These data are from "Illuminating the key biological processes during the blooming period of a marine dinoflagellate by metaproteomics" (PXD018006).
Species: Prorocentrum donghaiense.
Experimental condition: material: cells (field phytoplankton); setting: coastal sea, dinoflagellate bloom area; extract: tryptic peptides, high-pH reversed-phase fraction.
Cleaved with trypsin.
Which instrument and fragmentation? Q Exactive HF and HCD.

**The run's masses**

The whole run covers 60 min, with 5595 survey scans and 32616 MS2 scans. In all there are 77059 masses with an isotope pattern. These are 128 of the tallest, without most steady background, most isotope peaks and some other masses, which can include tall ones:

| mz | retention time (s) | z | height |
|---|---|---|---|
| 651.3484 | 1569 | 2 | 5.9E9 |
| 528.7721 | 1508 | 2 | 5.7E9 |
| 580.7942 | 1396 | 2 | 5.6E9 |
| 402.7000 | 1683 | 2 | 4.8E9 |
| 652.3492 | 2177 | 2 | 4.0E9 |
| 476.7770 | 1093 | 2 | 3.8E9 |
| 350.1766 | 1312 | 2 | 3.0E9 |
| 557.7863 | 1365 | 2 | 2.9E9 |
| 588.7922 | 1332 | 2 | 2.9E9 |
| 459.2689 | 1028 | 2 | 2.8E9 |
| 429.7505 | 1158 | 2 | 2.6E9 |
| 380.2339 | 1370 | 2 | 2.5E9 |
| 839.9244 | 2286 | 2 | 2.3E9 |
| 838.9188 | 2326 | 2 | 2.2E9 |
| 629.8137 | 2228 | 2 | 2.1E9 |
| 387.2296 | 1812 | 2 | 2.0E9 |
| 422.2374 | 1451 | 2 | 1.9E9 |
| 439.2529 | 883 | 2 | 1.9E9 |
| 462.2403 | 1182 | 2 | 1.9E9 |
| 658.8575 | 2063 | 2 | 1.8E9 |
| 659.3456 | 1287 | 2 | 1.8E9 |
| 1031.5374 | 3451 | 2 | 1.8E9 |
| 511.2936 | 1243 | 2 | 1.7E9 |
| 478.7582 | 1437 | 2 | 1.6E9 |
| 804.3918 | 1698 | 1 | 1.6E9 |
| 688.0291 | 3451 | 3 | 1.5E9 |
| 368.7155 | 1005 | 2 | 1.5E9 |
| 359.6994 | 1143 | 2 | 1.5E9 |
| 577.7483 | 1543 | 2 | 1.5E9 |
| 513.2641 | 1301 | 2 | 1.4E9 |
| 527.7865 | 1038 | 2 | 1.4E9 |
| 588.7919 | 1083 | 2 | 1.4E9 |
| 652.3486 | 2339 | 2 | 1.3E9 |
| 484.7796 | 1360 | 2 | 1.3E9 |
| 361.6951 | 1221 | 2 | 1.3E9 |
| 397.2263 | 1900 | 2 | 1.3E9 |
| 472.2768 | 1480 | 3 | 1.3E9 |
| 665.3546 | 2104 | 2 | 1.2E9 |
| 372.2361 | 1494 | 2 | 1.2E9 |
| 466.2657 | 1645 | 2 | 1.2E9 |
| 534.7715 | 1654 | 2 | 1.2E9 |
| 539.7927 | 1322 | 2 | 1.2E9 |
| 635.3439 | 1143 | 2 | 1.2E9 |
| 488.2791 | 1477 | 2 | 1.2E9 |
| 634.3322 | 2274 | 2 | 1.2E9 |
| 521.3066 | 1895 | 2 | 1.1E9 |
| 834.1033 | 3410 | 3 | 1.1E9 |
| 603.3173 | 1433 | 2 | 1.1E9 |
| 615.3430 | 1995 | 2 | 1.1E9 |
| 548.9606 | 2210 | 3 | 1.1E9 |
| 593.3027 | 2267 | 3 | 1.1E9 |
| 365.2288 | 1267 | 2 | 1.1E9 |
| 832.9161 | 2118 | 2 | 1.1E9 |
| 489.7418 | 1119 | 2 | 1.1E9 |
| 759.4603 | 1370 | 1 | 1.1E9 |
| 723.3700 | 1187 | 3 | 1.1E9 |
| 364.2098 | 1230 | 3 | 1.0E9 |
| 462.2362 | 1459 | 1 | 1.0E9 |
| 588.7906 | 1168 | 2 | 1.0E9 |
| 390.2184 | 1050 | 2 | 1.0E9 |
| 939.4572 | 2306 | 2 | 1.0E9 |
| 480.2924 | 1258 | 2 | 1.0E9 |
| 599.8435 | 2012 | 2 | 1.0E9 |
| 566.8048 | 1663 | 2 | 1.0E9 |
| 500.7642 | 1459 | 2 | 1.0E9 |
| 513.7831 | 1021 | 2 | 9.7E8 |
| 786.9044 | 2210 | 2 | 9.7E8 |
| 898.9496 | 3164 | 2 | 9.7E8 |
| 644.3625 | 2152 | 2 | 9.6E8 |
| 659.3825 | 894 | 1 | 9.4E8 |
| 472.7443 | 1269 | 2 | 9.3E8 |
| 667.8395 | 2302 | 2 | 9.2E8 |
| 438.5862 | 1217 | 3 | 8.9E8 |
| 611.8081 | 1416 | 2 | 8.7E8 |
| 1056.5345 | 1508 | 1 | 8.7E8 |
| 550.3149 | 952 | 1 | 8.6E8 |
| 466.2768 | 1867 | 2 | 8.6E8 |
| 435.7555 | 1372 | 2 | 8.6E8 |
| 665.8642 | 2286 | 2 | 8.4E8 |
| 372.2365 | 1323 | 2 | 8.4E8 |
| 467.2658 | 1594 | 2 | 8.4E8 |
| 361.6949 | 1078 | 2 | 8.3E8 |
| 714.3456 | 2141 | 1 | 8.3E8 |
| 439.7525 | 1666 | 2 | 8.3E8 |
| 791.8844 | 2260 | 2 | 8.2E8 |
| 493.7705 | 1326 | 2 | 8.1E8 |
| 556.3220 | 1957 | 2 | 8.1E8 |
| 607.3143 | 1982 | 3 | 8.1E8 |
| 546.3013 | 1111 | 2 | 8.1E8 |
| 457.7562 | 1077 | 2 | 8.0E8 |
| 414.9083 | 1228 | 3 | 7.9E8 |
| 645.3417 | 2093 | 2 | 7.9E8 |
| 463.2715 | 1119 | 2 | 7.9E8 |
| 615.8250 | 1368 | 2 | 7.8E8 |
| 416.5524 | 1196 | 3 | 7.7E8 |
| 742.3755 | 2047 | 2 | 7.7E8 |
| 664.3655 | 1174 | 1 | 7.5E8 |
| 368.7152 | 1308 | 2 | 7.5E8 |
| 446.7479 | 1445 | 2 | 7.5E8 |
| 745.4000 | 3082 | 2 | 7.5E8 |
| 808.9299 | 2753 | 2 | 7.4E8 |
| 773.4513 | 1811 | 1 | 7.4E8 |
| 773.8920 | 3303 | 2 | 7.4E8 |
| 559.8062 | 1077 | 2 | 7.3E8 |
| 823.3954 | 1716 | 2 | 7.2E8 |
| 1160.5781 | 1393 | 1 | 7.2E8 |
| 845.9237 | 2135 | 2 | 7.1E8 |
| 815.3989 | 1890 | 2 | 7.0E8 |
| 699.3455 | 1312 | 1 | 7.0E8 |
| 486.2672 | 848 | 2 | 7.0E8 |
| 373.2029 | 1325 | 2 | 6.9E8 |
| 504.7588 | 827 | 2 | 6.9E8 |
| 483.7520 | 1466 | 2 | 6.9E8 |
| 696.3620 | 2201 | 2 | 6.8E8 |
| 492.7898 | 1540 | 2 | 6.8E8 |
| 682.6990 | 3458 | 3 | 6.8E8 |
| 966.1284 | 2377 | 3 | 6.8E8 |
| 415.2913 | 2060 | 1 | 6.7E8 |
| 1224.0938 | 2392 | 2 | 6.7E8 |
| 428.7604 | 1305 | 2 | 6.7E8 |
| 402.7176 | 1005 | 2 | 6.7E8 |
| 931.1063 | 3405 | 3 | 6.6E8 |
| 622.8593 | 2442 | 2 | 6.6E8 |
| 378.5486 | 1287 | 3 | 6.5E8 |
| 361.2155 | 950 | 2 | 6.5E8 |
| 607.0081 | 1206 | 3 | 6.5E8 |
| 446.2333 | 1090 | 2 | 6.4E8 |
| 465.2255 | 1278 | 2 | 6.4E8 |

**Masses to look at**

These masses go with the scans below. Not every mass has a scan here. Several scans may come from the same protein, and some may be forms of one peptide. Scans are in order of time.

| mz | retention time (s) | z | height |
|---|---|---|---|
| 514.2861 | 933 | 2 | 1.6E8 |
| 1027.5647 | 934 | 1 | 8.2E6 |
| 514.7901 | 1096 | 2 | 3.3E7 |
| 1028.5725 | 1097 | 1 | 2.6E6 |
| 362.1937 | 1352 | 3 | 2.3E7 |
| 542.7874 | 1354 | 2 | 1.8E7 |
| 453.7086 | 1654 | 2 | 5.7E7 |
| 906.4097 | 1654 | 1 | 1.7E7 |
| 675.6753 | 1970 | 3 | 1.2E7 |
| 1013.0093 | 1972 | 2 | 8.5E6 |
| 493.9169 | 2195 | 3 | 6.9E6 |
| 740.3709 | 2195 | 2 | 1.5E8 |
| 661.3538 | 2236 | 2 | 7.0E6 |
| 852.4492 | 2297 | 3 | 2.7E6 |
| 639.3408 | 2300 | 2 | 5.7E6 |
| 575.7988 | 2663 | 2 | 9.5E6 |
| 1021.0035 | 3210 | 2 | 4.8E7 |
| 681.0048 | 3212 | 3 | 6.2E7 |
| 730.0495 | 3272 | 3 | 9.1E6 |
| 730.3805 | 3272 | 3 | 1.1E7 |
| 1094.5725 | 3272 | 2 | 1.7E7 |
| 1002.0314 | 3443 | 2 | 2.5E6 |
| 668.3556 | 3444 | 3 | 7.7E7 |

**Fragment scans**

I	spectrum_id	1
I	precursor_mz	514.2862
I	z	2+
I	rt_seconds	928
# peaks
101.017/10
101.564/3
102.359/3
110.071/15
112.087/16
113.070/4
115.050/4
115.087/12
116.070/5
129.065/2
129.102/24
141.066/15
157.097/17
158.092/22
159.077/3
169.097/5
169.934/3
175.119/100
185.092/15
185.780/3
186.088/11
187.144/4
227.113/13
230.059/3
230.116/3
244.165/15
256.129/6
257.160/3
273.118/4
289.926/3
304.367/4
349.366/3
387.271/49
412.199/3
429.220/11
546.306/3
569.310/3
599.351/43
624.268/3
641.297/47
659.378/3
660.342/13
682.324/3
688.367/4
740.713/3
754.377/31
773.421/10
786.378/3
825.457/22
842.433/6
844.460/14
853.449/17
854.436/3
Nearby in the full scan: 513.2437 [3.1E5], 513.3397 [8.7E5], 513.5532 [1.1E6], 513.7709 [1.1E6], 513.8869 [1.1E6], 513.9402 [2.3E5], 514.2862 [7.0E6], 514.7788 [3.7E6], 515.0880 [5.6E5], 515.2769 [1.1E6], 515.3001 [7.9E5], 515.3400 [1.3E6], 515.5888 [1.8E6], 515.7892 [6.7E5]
Matched peaks: 175.12 y1 | 387.27 y3 | 599.35 y5 | 115.05 b2 | 186.09 b3 | 273.12 b4 | 429.22 b5 | 641.30 b7 | 754.38 b8 | 853.45 b9 | 257.16 y2-NH3 | 825.46 y7-NH3 | 412.20 b5-NH3 | 624.27 b7-NH3 | 158.09 a3 | 129.07 internal GA | 141.07 internal AS-H2O | 159.08 internal AS | 112.09 imm R-NH3
Sequences that fit:
- GGASRPDLVR [confident, 99%]

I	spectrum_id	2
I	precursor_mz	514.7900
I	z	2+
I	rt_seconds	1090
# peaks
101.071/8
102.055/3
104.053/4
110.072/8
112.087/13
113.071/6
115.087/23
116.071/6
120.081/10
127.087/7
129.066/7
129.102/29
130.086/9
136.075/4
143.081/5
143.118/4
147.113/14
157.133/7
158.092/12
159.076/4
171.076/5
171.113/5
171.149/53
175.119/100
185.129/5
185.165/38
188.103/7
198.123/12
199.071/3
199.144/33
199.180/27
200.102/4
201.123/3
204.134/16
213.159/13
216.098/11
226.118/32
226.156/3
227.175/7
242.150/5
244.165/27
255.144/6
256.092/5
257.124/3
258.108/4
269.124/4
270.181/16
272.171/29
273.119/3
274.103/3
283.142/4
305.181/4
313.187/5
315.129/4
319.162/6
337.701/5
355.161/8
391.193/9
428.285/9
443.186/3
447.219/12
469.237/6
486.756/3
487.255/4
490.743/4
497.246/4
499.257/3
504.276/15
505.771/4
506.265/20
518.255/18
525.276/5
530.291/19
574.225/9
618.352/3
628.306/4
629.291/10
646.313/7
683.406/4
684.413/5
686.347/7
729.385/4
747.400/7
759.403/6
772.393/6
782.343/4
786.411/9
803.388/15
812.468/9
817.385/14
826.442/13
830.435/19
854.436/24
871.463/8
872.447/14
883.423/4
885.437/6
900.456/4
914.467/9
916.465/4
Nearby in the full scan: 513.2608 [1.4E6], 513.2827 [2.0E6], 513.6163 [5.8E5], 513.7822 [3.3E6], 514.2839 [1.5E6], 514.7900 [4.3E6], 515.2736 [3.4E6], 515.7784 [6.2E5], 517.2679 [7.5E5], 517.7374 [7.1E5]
Matched peaks: 147.11 y1 | 204.13 y2 | 319.16 y3 | 447.22 y5 | 518.26 y6 | 646.31 y7 | 759.40 y8 | 830.44 y9 | 199.14 b2 | 270.18 b3 | 129.10 y1-H2O | 130.09 y1-NH3 | 628.31 y7-H2O | 629.29 y7-NH3 | 171.15 a2 | 200.10 internal AGA | 257.12 internal QAG | 313.19 internal ALQ | 315.13 internal AGAD | 101.07 imm Q
Sequences that fit:
- VVALQAGADGK [confident, 99%]

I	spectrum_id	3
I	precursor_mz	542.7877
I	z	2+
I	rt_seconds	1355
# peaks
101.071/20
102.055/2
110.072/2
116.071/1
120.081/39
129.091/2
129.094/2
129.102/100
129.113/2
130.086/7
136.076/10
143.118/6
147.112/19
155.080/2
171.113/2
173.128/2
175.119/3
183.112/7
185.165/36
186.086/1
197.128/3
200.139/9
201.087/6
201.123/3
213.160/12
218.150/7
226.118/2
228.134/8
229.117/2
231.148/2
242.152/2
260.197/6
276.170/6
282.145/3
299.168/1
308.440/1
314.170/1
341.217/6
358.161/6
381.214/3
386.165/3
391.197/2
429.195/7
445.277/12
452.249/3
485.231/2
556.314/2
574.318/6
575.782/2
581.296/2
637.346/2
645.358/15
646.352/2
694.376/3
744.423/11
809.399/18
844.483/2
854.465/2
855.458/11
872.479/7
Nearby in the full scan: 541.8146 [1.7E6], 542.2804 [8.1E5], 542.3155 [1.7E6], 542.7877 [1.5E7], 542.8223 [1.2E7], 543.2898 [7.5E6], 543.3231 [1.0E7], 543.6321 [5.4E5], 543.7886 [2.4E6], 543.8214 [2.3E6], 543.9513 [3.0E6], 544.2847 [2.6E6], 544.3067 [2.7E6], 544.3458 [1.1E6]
Matched peaks: 147.11 y1 | 218.15 y2 | 381.21 y3 | 452.25 y4 | 581.30 y5 | 694.38 y6 | 809.40 y7 | 276.17 b2 | 391.20 b3 | 129.10 y1-H2O | 130.09 y1-NH3 | 200.14 y2-H2O | 201.12 y2-NH3 | 282.15 y5-H2O 2+ | 314.17 internal LEA | 358.16 internal DLE | 429.20 internal DLEA | 102.06 imm E | 120.08 imm F | 136.08 imm Y
Sequences that fit:
- FKDLEAYAK [confident, 99%]

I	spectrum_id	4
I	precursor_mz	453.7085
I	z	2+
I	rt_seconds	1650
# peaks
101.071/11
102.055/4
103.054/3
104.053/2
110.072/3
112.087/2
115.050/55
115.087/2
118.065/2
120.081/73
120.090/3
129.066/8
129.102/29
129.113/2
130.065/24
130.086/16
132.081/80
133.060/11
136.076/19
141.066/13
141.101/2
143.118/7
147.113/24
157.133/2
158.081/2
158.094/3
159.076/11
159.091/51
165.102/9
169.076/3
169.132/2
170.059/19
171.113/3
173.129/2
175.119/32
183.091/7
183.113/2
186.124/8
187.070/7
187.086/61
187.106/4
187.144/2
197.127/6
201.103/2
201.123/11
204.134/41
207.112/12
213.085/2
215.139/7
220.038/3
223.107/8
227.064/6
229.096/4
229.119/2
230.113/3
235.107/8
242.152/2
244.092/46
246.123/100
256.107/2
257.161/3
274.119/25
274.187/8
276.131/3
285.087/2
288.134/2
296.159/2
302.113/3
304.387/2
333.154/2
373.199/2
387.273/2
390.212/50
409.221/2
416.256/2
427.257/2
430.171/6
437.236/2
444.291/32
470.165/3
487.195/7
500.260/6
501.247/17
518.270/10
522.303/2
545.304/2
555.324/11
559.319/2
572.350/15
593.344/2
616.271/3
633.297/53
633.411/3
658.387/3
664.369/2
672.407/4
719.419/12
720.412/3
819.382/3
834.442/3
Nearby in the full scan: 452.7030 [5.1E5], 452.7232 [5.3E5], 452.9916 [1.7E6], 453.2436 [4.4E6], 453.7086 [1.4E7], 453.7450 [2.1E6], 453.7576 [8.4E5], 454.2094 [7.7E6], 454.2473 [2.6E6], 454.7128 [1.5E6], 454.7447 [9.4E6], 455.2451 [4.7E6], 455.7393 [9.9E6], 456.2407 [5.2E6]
Matched peaks: 147.11 y1 | 204.13 y2 | 390.21 y3 | 518.27 y4 | 633.30 y5 | 819.38 y6 | 274.12 b2 | 129.10 y1-H2O | 130.09 y1-NH3 | 186.12 y2-H2O | 187.11 y2-NH3 | 500.26 y4-H2O | 501.25 y4-NH3 | 616.27 y5-NH3 | 256.11 b2-H2O | 246.12 a2 | 430.17 internal WDQ | 487.20 internal DQWG | 101.07 imm Q | 159.09 imm W
Sequences that fit:
- SWDQWGK [probable, 95%]

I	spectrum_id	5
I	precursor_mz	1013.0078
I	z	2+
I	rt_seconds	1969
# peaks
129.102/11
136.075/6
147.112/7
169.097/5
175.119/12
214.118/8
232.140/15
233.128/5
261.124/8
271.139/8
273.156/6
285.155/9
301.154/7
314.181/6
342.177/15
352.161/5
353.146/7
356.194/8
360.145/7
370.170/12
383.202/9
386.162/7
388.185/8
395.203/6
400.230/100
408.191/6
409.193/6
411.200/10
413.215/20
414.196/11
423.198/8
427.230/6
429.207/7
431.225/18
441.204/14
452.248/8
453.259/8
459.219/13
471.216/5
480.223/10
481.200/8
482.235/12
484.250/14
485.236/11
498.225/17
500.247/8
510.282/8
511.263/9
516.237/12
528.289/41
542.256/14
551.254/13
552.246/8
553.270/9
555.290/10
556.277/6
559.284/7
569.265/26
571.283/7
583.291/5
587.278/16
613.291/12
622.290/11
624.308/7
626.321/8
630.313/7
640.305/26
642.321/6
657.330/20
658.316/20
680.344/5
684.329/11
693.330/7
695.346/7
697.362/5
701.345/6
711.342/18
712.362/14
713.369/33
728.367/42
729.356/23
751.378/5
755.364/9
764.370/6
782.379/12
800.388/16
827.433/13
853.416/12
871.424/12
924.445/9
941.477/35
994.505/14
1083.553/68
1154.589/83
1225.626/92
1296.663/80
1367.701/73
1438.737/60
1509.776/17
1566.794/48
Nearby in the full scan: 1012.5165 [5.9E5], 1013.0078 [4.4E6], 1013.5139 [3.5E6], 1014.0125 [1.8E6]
Matched peaks: 175.12 y1 | 232.14 y2 | 400.23 y4 | 528.29 y5 | 657.33 y6 | 728.37 y7 | 827.43 y8 | 941.48 y9 | 1083.55 y11 | 1154.59 y12 | 1225.63 y13 | 1296.66 y14 | 1367.70 y15 | 1438.74 y16 | 1509.78 y17 | 1566.79 y18 | 459.22 b6 | 516.24 b7 | 587.28 b8 | 658.32 b9 | 729.36 b10 | 800.39 b11 | 871.42 b12 | 383.20 y4-NH3 | 511.26 y5-NH3 | 994.51 y10-H2O | 441.20 b6-H2O | 498.23 b7-H2O | 569.27 b8-H2O | 640.31 b9-H2O | 711.34 b10-H2O | 782.38 b11-H2O | 853.42 b12-H2O | 924.45 b13-H2O | 431.23 a6 | 559.28 a8 | 169.10 internal PA | 214.12 internal NV | 271.14 internal GGVG | 285.16 internal ANV | 356.19 internal AANV | 414.20 internal NVAE
Sequences that fit:
- ASSGGVGAAAAAAAANVAEQPAGR [confident, 99%]

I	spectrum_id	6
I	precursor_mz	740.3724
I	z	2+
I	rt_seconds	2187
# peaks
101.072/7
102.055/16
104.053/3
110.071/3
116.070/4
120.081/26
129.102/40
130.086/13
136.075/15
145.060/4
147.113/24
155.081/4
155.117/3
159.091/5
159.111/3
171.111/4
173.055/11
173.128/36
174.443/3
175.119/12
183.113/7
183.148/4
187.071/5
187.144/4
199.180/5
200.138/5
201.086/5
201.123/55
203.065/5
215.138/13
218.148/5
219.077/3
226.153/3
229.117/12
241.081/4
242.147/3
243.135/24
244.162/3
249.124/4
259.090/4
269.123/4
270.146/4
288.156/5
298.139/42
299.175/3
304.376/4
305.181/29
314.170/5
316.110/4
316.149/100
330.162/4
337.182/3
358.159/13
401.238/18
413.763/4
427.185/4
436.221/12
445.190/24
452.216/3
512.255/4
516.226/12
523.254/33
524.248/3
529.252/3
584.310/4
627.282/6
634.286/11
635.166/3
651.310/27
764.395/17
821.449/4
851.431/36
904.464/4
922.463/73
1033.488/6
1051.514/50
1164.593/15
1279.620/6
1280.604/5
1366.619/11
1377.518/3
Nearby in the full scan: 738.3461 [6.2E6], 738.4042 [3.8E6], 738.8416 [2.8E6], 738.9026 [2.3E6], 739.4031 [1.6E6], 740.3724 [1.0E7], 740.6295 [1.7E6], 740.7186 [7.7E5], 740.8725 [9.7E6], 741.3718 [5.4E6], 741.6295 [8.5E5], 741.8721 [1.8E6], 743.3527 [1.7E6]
Matched peaks: 147.11 y1 | 218.15 y2 | 305.18 y3 | 436.22 y4 | 523.25 y5 | 651.31 y6 | 764.40 y7 | 851.43 y8 | 922.46 y9 | 1051.51 y10 | 1164.59 y11 | 1279.62 y12 | 201.12 b2 | 316.15 b3 | 129.10 y1-H2O | 130.09 y1-NH3 | 200.14 y2-H2O | 634.29 y6-NH3 | 904.46 y9-H2O | 1033.49 y10-H2O | 183.11 b2-H2O | 298.14 b3-H2O | 173.13 a2 | 288.16 a3 | 201.09 internal EA | 203.07 internal SD | 215.14 internal LE-CO | 229.12 internal DL | 242.15 internal IQ | 243.14 internal LE | 314.17 internal LEA | 358.16 internal DLE | 445.19 internal SDLE | 101.07 imm Q | 102.06 imm E | 104.05 imm M
Sequences that fit:
- ISDLEASIQSMSAK [confident, 99%]

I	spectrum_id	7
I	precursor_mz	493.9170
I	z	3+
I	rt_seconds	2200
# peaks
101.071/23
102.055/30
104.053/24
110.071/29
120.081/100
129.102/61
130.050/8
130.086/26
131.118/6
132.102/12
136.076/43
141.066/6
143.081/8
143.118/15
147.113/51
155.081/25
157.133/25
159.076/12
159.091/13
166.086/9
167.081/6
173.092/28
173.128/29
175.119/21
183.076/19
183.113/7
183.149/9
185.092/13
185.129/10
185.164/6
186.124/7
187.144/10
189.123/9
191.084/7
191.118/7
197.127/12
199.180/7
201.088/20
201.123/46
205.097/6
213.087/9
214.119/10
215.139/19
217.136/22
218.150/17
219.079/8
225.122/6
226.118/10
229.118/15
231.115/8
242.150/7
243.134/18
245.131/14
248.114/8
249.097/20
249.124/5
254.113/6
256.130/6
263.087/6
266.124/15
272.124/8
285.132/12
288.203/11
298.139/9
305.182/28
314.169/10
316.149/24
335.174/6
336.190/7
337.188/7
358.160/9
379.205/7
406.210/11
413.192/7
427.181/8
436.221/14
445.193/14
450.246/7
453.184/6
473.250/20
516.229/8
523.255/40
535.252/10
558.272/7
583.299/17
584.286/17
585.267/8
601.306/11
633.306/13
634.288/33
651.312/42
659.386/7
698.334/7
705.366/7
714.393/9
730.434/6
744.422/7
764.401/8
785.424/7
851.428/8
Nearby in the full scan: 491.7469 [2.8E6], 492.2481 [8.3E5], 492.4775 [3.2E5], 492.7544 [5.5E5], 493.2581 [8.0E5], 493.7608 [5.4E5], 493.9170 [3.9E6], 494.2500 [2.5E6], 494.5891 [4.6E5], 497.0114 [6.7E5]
The same neutral mass as scan 6, at another charge and at about the same time. The peaks in common include scan 6's y1, y2, y3, y4, y5, y6, y7 and y8.
Matched peaks: 147.11 y1 | 218.15 y2 | 305.18 y3 | 436.22 y4 | 523.26 y5 | 651.31 y6 | 764.40 y7 | 851.43 y8 | 201.12 b2 | 316.15 b3 | 558.27 b5 | 129.10 y1-H2O | 130.09 y1-NH3 | 633.31 y6-H2O | 634.29 y6-NH3 | 183.11 b2-H2O | 298.14 b3-H2O | 698.33 b7-H2O | 173.13 a2 | 314.17 internal LEA | 358.16 internal DLE | 445.19 internal SDLE | 101.07 imm Q | 102.06 imm E | 104.05 imm M
Sequences that fit:
- ISDLEASIQSMSAK [confident, 99%]

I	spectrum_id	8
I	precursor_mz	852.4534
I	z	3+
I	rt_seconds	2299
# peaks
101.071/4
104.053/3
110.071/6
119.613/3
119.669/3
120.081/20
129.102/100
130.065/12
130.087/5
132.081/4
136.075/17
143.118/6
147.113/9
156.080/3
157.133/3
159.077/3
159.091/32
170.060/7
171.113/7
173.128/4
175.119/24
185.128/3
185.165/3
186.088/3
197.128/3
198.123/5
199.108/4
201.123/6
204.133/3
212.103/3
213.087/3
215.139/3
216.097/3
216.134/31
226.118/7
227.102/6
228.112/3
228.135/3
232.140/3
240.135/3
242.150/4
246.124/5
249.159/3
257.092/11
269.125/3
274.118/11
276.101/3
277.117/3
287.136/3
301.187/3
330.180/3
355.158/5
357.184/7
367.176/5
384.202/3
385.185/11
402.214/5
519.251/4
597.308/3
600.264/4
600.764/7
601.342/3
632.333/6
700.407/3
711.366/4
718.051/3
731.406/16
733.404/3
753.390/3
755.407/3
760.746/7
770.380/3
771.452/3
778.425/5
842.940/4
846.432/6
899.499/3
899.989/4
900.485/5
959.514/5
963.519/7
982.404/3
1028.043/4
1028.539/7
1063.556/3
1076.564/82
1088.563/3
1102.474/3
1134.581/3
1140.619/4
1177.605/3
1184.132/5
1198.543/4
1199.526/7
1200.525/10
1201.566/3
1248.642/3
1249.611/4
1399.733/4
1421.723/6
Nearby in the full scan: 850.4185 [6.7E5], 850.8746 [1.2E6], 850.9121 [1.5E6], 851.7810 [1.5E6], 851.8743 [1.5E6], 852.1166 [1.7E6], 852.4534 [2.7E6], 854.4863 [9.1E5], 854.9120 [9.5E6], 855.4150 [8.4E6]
Matched peaks: 175.12 y1 | 519.25 y4 | 632.33 y5 | 731.41 y6 | 846.43 y7 | 959.51 y8 | 1088.56 y9 | 1399.73 y12 | 778.43 y13 2+ | 842.94 y14 2+ | 899.50 y15 2+ | 963.52 y16 2+ | 1028.04 y17 2+ | 1076.56 y18 2+ | 718.05 y18 3+ | 1140.62 y19 2+ | 760.75 y19 3+ | 1184.13 y20 2+ | 274.12 b2 | 402.21 b3 | 733.40 b12 2+ | 287.14 y2-NH3 | 384.20 b3-H2O | 385.19 b3-NH3 | 246.12 a2 | 355.16 internal PEQ | 753.39 internal PEQLER | 101.07 imm Q | 159.09 imm W | 1028.54 y17 2+ isotope
Sequences that fit:
- WSKPEQLERPTLELDVLNTER via the M+2 peak [confident, 99%]

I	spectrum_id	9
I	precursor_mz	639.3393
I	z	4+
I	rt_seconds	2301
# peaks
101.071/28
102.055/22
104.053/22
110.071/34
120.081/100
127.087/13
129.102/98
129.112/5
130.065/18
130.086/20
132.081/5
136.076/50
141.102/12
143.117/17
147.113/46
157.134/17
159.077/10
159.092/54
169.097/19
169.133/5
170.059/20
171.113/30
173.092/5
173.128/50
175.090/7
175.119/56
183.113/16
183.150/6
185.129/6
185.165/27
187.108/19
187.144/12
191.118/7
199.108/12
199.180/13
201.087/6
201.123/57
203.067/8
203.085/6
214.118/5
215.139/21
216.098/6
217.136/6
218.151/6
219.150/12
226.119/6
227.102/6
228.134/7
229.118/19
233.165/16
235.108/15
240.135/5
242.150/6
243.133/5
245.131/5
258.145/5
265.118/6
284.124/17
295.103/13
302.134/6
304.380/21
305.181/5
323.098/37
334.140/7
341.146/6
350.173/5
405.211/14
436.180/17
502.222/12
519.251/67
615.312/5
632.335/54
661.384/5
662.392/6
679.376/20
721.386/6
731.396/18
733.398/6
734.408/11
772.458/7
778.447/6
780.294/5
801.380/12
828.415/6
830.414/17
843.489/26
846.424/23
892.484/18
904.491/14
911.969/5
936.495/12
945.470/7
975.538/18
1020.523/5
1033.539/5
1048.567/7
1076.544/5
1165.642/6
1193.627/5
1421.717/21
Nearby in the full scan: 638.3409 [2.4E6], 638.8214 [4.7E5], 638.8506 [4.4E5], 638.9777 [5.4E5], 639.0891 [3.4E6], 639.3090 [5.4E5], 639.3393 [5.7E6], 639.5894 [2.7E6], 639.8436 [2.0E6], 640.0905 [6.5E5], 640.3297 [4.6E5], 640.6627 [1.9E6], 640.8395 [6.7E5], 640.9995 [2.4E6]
Matched peaks: 175.12 y1 | 405.21 y3 | 519.25 y4 | 632.34 y5 | 731.40 y6 | 846.42 y7 | 733.40 b12 2+ | 911.97 b15 2+ | 502.22 y4-NH3 | 615.31 y5-NH3 | 828.42 y7-H2O | 101.07 imm Q | 102.06 imm E | 129.11 imm R | 159.09 imm W
Sequences that fit:
- WSKPEQLERPTLELDVLNTER via the M+1 peak [probable, 90%]

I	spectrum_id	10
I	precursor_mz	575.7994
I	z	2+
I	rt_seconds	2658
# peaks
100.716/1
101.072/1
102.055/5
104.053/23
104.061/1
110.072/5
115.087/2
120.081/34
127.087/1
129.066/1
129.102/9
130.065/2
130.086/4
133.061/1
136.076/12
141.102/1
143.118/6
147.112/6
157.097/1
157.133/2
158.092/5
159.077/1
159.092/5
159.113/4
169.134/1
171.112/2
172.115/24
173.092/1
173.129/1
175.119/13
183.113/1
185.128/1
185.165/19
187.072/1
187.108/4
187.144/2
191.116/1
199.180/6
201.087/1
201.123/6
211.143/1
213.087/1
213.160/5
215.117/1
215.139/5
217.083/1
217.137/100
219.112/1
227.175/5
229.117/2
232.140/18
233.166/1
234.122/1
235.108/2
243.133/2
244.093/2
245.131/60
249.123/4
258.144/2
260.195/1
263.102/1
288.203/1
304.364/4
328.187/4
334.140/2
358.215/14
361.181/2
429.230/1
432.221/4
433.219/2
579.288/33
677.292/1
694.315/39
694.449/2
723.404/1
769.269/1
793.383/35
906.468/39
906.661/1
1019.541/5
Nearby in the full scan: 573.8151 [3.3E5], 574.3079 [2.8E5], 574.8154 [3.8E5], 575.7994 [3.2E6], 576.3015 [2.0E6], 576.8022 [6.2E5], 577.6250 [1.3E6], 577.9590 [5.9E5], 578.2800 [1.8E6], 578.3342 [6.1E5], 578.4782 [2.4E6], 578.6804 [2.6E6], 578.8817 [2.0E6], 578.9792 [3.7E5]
Matched peaks: 175.12 y1 | 232.14 y2 | 361.18 y3 | 432.22 y4 | 579.29 y5 | 694.32 y6 | 793.38 y7 | 906.47 y8 | 1019.54 y9 | 245.13 b2 | 358.22 b3 | 158.09 y1-NH3 | 677.29 y6-NH3 | 217.14 a2 | 159.08 internal EG-CO | 173.09 internal AE-CO | 185.17 internal LV-CO | 187.07 internal EG | 191.12 internal FA-CO | 199.18 internal LL-CO | 201.09 internal AE | 213.16 internal LV | 219.11 internal FA | 227.18 internal LL | 235.11 internal DF-CO | 263.10 internal DF | 328.19 internal LVD | 334.14 internal DFA | 102.06 imm E | 104.05 imm M | 120.08 imm F
Sequences that fit:
- MLLVDFAEGR [confident, 99%]

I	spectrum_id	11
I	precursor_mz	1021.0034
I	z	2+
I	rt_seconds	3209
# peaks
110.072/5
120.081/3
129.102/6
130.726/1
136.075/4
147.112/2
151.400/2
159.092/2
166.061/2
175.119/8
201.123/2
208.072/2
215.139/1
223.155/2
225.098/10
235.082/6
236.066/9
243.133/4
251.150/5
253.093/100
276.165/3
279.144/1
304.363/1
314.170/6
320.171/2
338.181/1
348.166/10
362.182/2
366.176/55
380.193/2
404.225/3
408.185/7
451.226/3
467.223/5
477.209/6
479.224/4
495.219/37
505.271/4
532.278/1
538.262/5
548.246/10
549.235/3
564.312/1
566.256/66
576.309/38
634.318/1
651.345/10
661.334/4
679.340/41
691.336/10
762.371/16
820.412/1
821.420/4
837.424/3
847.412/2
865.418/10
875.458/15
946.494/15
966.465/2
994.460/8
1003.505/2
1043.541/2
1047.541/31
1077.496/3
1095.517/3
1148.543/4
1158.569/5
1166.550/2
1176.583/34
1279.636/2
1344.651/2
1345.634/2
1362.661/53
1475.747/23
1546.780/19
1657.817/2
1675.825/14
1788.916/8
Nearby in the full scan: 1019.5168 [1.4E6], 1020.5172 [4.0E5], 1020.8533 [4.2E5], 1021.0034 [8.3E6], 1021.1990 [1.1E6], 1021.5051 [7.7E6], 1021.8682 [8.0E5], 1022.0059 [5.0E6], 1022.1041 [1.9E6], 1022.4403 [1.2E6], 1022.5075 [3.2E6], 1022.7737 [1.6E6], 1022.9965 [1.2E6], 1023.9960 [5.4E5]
Matched peaks: 175.12 y1 | 276.17 y2 | 404.23 y3 | 505.27 y4 | 576.31 y5 | 691.34 y6 | 762.37 y7 | 875.46 y8 | 946.49 y9 | 1047.54 y10 | 1176.58 y11 | 1362.66 y12 | 1475.75 y13 | 1546.78 y14 | 1675.83 y15 | 1788.92 y16 | 253.09 b2 | 366.18 b3 | 495.22 b4 | 566.26 b5 | 679.34 b6 | 865.42 b7 | 994.46 b8 | 1095.52 b9 | 1166.55 b10 | 1279.64 b11 | 1158.57 y11-H2O | 1344.65 y12-H2O | 1345.63 y12-NH3 | 1657.82 y15-H2O | 235.08 b2-H2O | 348.17 b3-H2O | 477.21 b4-H2O | 548.25 b5-H2O | 661.33 b6-H2O | 847.41 b7-H2O | 1077.50 b9-H2O | 1148.54 b10-H2O | 225.10 a2 | 338.18 a3 | 467.22 a4 | 538.26 a5 | 651.35 a6 | 837.42 a7 | 966.47 a8 | 215.14 internal LE-CO | 223.16 internal HL-CO | 243.13 internal LE | 251.15 internal HL | 314.17 internal LEA | 362.18 internal HLE-H2O | 380.19 internal HLE | 451.23 internal HLEA | 110.07 imm H | 159.09 imm W
Sequences that fit:
- DHLEALWQ(deam)TALADATQTR [confident, 99%]

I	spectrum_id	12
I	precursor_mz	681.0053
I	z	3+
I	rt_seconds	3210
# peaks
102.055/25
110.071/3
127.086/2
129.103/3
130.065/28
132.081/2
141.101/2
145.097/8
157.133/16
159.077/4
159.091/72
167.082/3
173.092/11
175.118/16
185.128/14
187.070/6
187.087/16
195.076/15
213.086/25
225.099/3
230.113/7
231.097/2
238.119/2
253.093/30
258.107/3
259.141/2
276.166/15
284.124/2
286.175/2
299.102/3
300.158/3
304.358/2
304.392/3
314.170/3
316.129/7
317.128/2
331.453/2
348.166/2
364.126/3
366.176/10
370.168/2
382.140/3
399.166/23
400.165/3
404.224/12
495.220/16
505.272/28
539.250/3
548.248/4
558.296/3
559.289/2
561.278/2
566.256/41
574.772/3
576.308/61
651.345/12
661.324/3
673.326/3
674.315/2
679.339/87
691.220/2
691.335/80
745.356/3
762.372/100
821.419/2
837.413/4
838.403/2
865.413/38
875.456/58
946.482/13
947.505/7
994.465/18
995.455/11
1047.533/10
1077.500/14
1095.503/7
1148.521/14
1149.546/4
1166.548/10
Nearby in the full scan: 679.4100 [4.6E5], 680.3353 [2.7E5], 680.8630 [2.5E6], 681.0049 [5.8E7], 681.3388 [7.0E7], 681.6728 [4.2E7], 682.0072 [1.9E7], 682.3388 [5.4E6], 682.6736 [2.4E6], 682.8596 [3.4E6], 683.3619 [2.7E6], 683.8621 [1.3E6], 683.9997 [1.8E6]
Same neutral mass as scan 11, at another charge and at about the same time. The peaks in common include that scan's y2, y3, y4, y5, y6, y7, y8 and y10.
Matched peaks: 175.12 y1 | 276.17 y2 | 404.22 y3 | 505.27 y4 | 576.31 y5 | 691.34 y6 | 762.37 y7 | 875.46 y8 | 1047.53 y10 | 253.09 b2 | 366.18 b3 | 495.22 b4 | 566.26 b5 | 679.34 b6 | 865.41 b7 | 994.47 b8 | 1095.50 b9 | 1166.55 b10 | 259.14 y2-NH3 | 558.30 y5-H2O | 673.33 y6-H2O | 674.32 y6-NH3 | 348.17 b3-H2O | 661.32 b6-H2O | 1077.50 b9-H2O | 539.25 b9-H2O 2+ | 574.77 b10-H2O 2+ | 225.10 a2 | 651.35 a6 | 145.10 internal TA-CO | 157.13 internal AL-CO | 159.08 internal AD-CO | 173.09 internal TA | 185.13 internal AL | 187.07 internal AD | 213.09 internal Q(deam)T-H2O | 230.11 internal TQ | 231.10 internal Q(deam)T | 258.11 internal ADA | 286.18 internal TAL | 314.17 internal LEA | 316.13 internal WQ(deam) | 102.06 imm E | 110.07 imm H | 159.09 imm W
Sequences that fit:
- DHLEALWQ(deam)TALADATQTR [confident, 99%]

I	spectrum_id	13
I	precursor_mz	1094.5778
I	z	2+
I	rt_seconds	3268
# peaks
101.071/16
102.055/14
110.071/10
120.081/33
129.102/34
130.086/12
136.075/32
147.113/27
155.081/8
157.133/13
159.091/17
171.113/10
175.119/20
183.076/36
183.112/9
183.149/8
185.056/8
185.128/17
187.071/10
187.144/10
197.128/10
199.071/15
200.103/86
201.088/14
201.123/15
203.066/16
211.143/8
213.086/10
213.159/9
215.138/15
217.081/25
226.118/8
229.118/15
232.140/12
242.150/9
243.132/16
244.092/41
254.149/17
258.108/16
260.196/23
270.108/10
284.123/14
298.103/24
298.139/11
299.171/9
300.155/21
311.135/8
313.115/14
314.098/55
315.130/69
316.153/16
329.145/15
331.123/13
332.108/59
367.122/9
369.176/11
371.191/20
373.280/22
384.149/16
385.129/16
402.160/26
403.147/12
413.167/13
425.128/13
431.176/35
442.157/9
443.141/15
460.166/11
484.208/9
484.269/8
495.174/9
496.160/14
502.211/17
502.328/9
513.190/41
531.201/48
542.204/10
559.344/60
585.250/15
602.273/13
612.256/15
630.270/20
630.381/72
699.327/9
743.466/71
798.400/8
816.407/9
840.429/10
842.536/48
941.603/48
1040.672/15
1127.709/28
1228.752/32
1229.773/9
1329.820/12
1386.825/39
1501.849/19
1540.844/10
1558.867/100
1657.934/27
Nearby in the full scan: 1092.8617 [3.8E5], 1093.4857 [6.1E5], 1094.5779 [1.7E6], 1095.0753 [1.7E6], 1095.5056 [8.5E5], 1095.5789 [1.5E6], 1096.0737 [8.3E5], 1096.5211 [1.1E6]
Matched peaks: 147.11 y1 | 260.20 y2 | 373.28 y3 | 502.33 y4 | 559.34 y5 | 630.38 y6 | 743.47 y7 | 842.54 y8 | 941.60 y9 | 1040.67 y10 | 1127.71 y11 | 1228.75 y12 | 1386.83 y14 | 1501.85 y15 | 1558.87 y16 | 1657.93 y17 | 200.10 b2 | 315.13 b3 | 402.16 b4 | 531.20 b5 | 630.27 b6 | 129.10 y1-H2O | 130.09 y1-NH3 | 1540.84 y16-H2O | 183.08 b2-NH3 | 298.10 b3-NH3 | 384.15 b4-H2O | 513.19 b5-H2O | 612.26 b6-H2O | 602.27 a6 | 157.13 internal LA-CO | 185.06 internal DS-H2O | 185.13 internal LA | 187.07 internal GE | 199.07 internal SE-H2O | 201.12 internal EV-CO | 203.07 internal DS | 213.16 internal VL | 215.14 internal EL-CO | 217.08 internal SE | 229.12 internal EV | 242.15 internal LAG | 243.13 internal EL | 244.09 internal QD | 258.11 internal AGE | 300.16 internal GEL | 313.12 internal QDS-H2O | 314.10 internal DSE-H2O | 329.15 internal VGDG | 331.12 internal QDS | 332.11 internal DSE | 371.19 internal LAGE | 431.18 internal DSEV | 460.17 internal QDSE | 101.07 imm Q | 102.06 imm E
Sequences that fit:
- AQDSEVGDGTTSVVVLAGELLK [probable, 90%]

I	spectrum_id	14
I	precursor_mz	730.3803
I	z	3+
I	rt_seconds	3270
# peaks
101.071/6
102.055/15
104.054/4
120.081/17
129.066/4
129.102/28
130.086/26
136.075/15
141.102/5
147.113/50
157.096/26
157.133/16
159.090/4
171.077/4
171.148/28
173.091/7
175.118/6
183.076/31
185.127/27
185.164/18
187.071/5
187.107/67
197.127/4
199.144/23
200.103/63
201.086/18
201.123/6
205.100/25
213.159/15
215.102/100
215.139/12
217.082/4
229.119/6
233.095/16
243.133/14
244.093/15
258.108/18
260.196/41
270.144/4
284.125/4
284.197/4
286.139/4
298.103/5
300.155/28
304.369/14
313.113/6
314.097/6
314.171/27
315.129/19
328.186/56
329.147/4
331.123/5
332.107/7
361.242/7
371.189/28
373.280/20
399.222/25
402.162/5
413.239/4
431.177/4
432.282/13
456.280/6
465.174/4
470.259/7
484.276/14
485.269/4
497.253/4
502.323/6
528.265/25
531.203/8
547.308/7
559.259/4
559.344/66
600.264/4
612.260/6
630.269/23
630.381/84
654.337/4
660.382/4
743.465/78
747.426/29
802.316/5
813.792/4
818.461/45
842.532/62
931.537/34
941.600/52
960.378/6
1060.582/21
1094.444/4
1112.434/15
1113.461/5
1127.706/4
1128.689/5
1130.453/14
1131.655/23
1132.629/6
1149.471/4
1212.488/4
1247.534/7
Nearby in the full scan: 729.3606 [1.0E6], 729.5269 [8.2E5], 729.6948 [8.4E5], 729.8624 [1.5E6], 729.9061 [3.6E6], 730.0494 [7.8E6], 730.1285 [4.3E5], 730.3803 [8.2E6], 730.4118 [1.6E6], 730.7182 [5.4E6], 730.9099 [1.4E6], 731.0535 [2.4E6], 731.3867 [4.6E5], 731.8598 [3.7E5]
Matched peaks: 147.11 y1 | 260.20 y2 | 373.28 y3 | 502.32 y4 | 559.34 y5 | 630.38 y6 | 743.47 y7 | 842.53 y8 | 941.60 y9 | 1127.71 y11 | 200.10 b2 | 315.13 b3 | 402.16 b4 | 531.20 b5 | 630.27 b6 | 802.32 b8 | 1247.53 b13 | 129.10 y1-H2O | 130.09 y1-NH3 | 183.08 b2-NH3 | 298.10 b3-NH3 | 612.26 b6-H2O | 1130.45 b12-H2O | 258.11 internal AGE | 284.20 internal VLA | 286.14 internal EVG | 300.16 internal GEL | 313.11 internal QDS-H2O | 314.10 internal DSE-H2O | 329.15 internal VGDG | 331.12 internal QDS | 332.11 internal DSE | 371.19 internal LAGE | 413.24 internal GELL | 431.18 internal DSEV | 101.07 imm Q | 102.06 imm E
Sequences that fit:
- AQDSEVGDGTTSVVVLAGELLK via the M+1 peak [confident, 99%]

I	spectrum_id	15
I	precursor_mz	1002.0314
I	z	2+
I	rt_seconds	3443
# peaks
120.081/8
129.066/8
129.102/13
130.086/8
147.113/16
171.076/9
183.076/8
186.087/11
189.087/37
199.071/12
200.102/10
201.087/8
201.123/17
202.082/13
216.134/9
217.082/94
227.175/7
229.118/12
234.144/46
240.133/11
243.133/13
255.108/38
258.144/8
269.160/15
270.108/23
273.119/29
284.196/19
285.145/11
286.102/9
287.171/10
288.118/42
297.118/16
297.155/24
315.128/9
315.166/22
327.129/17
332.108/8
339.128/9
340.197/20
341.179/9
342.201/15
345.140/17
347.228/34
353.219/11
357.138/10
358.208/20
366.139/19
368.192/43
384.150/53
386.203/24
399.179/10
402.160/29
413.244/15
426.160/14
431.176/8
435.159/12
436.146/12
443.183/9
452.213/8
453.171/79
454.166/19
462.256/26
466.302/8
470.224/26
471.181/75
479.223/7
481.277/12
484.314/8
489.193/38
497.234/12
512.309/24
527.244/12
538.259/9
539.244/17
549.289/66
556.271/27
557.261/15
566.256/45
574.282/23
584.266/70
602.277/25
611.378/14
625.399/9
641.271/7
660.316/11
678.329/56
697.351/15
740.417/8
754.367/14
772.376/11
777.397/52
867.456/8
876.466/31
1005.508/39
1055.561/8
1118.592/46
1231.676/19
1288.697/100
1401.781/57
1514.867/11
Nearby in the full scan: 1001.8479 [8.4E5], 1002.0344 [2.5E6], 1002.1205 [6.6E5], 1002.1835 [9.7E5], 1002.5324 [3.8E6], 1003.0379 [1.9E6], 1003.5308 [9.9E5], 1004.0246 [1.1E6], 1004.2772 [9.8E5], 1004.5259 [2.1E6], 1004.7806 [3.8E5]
Matched peaks: none
Sequences that fit: unassigned

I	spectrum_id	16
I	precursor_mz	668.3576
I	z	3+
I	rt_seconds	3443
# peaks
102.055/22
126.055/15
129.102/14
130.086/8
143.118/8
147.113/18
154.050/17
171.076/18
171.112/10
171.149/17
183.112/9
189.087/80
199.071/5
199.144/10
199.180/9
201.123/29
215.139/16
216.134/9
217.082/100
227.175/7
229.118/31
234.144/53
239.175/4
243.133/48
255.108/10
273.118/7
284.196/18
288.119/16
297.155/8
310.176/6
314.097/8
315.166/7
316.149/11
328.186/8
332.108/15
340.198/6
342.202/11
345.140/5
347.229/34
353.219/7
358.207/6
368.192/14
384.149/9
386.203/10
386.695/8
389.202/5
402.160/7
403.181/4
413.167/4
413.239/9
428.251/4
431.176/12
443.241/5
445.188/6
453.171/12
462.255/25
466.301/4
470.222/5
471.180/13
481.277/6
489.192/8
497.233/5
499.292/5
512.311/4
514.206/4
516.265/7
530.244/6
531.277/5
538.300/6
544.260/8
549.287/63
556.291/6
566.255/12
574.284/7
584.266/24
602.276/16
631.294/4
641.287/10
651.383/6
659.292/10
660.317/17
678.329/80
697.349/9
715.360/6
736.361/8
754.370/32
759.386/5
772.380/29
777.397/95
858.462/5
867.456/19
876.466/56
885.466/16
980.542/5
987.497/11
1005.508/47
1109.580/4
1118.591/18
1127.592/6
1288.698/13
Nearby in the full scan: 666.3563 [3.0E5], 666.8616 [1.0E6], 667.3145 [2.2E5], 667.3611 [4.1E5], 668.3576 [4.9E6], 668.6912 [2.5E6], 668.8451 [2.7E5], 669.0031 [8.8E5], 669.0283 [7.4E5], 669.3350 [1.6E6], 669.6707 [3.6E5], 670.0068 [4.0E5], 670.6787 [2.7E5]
Matched peaks: none
Sequences that fit: no confident match

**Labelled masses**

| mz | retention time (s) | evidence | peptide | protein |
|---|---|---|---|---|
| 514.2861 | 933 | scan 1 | GGASRPDLVR | FAD-dependent oxidoreductase 2 FAD-binding domain-containing protein (A0ABN9P9B8) |
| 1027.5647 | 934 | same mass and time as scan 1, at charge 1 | GGASRPDLVR | FAD-dependent oxidoreductase 2 FAD-binding domain-containing protein (A0ABN9P9B8) |
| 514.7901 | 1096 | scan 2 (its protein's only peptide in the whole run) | VVALQAGADGK | SKI-interacting protein SKIP SNW domain-containing protein (A0ABN9UEK4) (rests on one peptide) |
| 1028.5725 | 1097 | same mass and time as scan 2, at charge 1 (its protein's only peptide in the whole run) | VVALQAGADGK | SKI-interacting protein SKIP SNW domain-containing protein (A0ABN9UEK4) (rests on one peptide) |
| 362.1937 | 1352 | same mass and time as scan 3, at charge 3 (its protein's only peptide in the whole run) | FKDLEAYAK | Thiamine pyrimidine synthase (A0ABN9QEF1) (rests on one peptide) |
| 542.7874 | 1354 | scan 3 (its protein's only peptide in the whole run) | FKDLEAYAK | Thiamine pyrimidine synthase (A0ABN9QEF1) (rests on one peptide) |
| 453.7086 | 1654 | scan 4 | SWDQWGK | FAD-dependent oxidoreductase 2 FAD-binding domain-containing protein (A0ABN9P9B8) |
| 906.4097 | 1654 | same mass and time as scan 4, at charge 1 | SWDQWGK | FAD-dependent oxidoreductase 2 FAD-binding domain-containing protein (A0ABN9P9B8) |
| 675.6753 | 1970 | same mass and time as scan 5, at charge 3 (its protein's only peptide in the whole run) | ASSGGVGAAAAAAAANVAEQPAGR | PWI domain-containing protein (A0ABN9UAF0) (rests on one peptide) |
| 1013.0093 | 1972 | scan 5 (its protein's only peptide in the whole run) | ASSGGVGAAAAAAAANVAEQPAGR | PWI domain-containing protein (A0ABN9UAF0) (rests on one peptide) |
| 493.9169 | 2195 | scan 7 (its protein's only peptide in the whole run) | ISDLEASIQSMSAK | Uncharacterized protein (A0ABN9PWI0) (rests on one peptide) |
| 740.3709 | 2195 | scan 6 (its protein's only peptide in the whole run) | ISDLEASIQSMSAK | Uncharacterized protein (A0ABN9PWI0) (rests on one peptide) |
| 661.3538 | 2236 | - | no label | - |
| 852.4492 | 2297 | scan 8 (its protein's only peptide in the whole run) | WSKPEQLERPTLELDVLNTER via the M+2 peak | SKI-interacting protein SKIP SNW domain-containing protein (A0ABN9UEK4) (rests on one peptide) |
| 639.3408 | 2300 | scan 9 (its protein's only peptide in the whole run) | WSKPEQLERPTLELDVLNTER via the M+1 peak | SKI-interacting protein SKIP SNW domain-containing protein (A0ABN9UEK4) (rests on one peptide) |
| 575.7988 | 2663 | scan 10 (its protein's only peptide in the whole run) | MLLVDFAEGR | Glutamate synthase (NADPH) (A0ABN9PR40) (rests on one peptide) |
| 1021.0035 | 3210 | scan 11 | DHLEALWQ(deam)TALADATQTR | Uncharacterized protein (A0ABN9YC32) |
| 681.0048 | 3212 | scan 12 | DHLEALWQ(deam)TALADATQTR | Uncharacterized protein (A0ABN9YC32) |
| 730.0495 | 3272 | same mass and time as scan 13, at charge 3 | AQDSEVGDGTTSVVVLAGELLK | CCT-eta (A0ABN9WXP4) |
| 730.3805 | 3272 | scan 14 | AQDSEVGDGTTSVVVLAGELLK via the M+1 peak | CCT-eta (A0ABN9WXP4) |
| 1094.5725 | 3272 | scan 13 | AQDSEVGDGTTSVVVLAGELLK | CCT-eta (A0ABN9WXP4) |
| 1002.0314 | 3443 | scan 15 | no label | - |
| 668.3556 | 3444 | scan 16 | no label | - |

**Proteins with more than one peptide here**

- Scans 1 and 4: 2 peptides of FAD-dependent oxidoreductase 2 FAD-binding domain-containing protein (PCOR1329_LOCUS382, A0ABN9P9B8, Prorocentrum cordatum). These scans cover residues 122-131 and 435-441 of its 550 residues.
- Scans 2, 8 and 9: 2 peptides of SKI-interacting protein SKIP SNW domain-containing protein (PCOR1329_LOCUS46796, A0ABN9UEK4, Prorocentrum cordatum). These scans cover residues 96-106 and 133-153 of its 344 residues.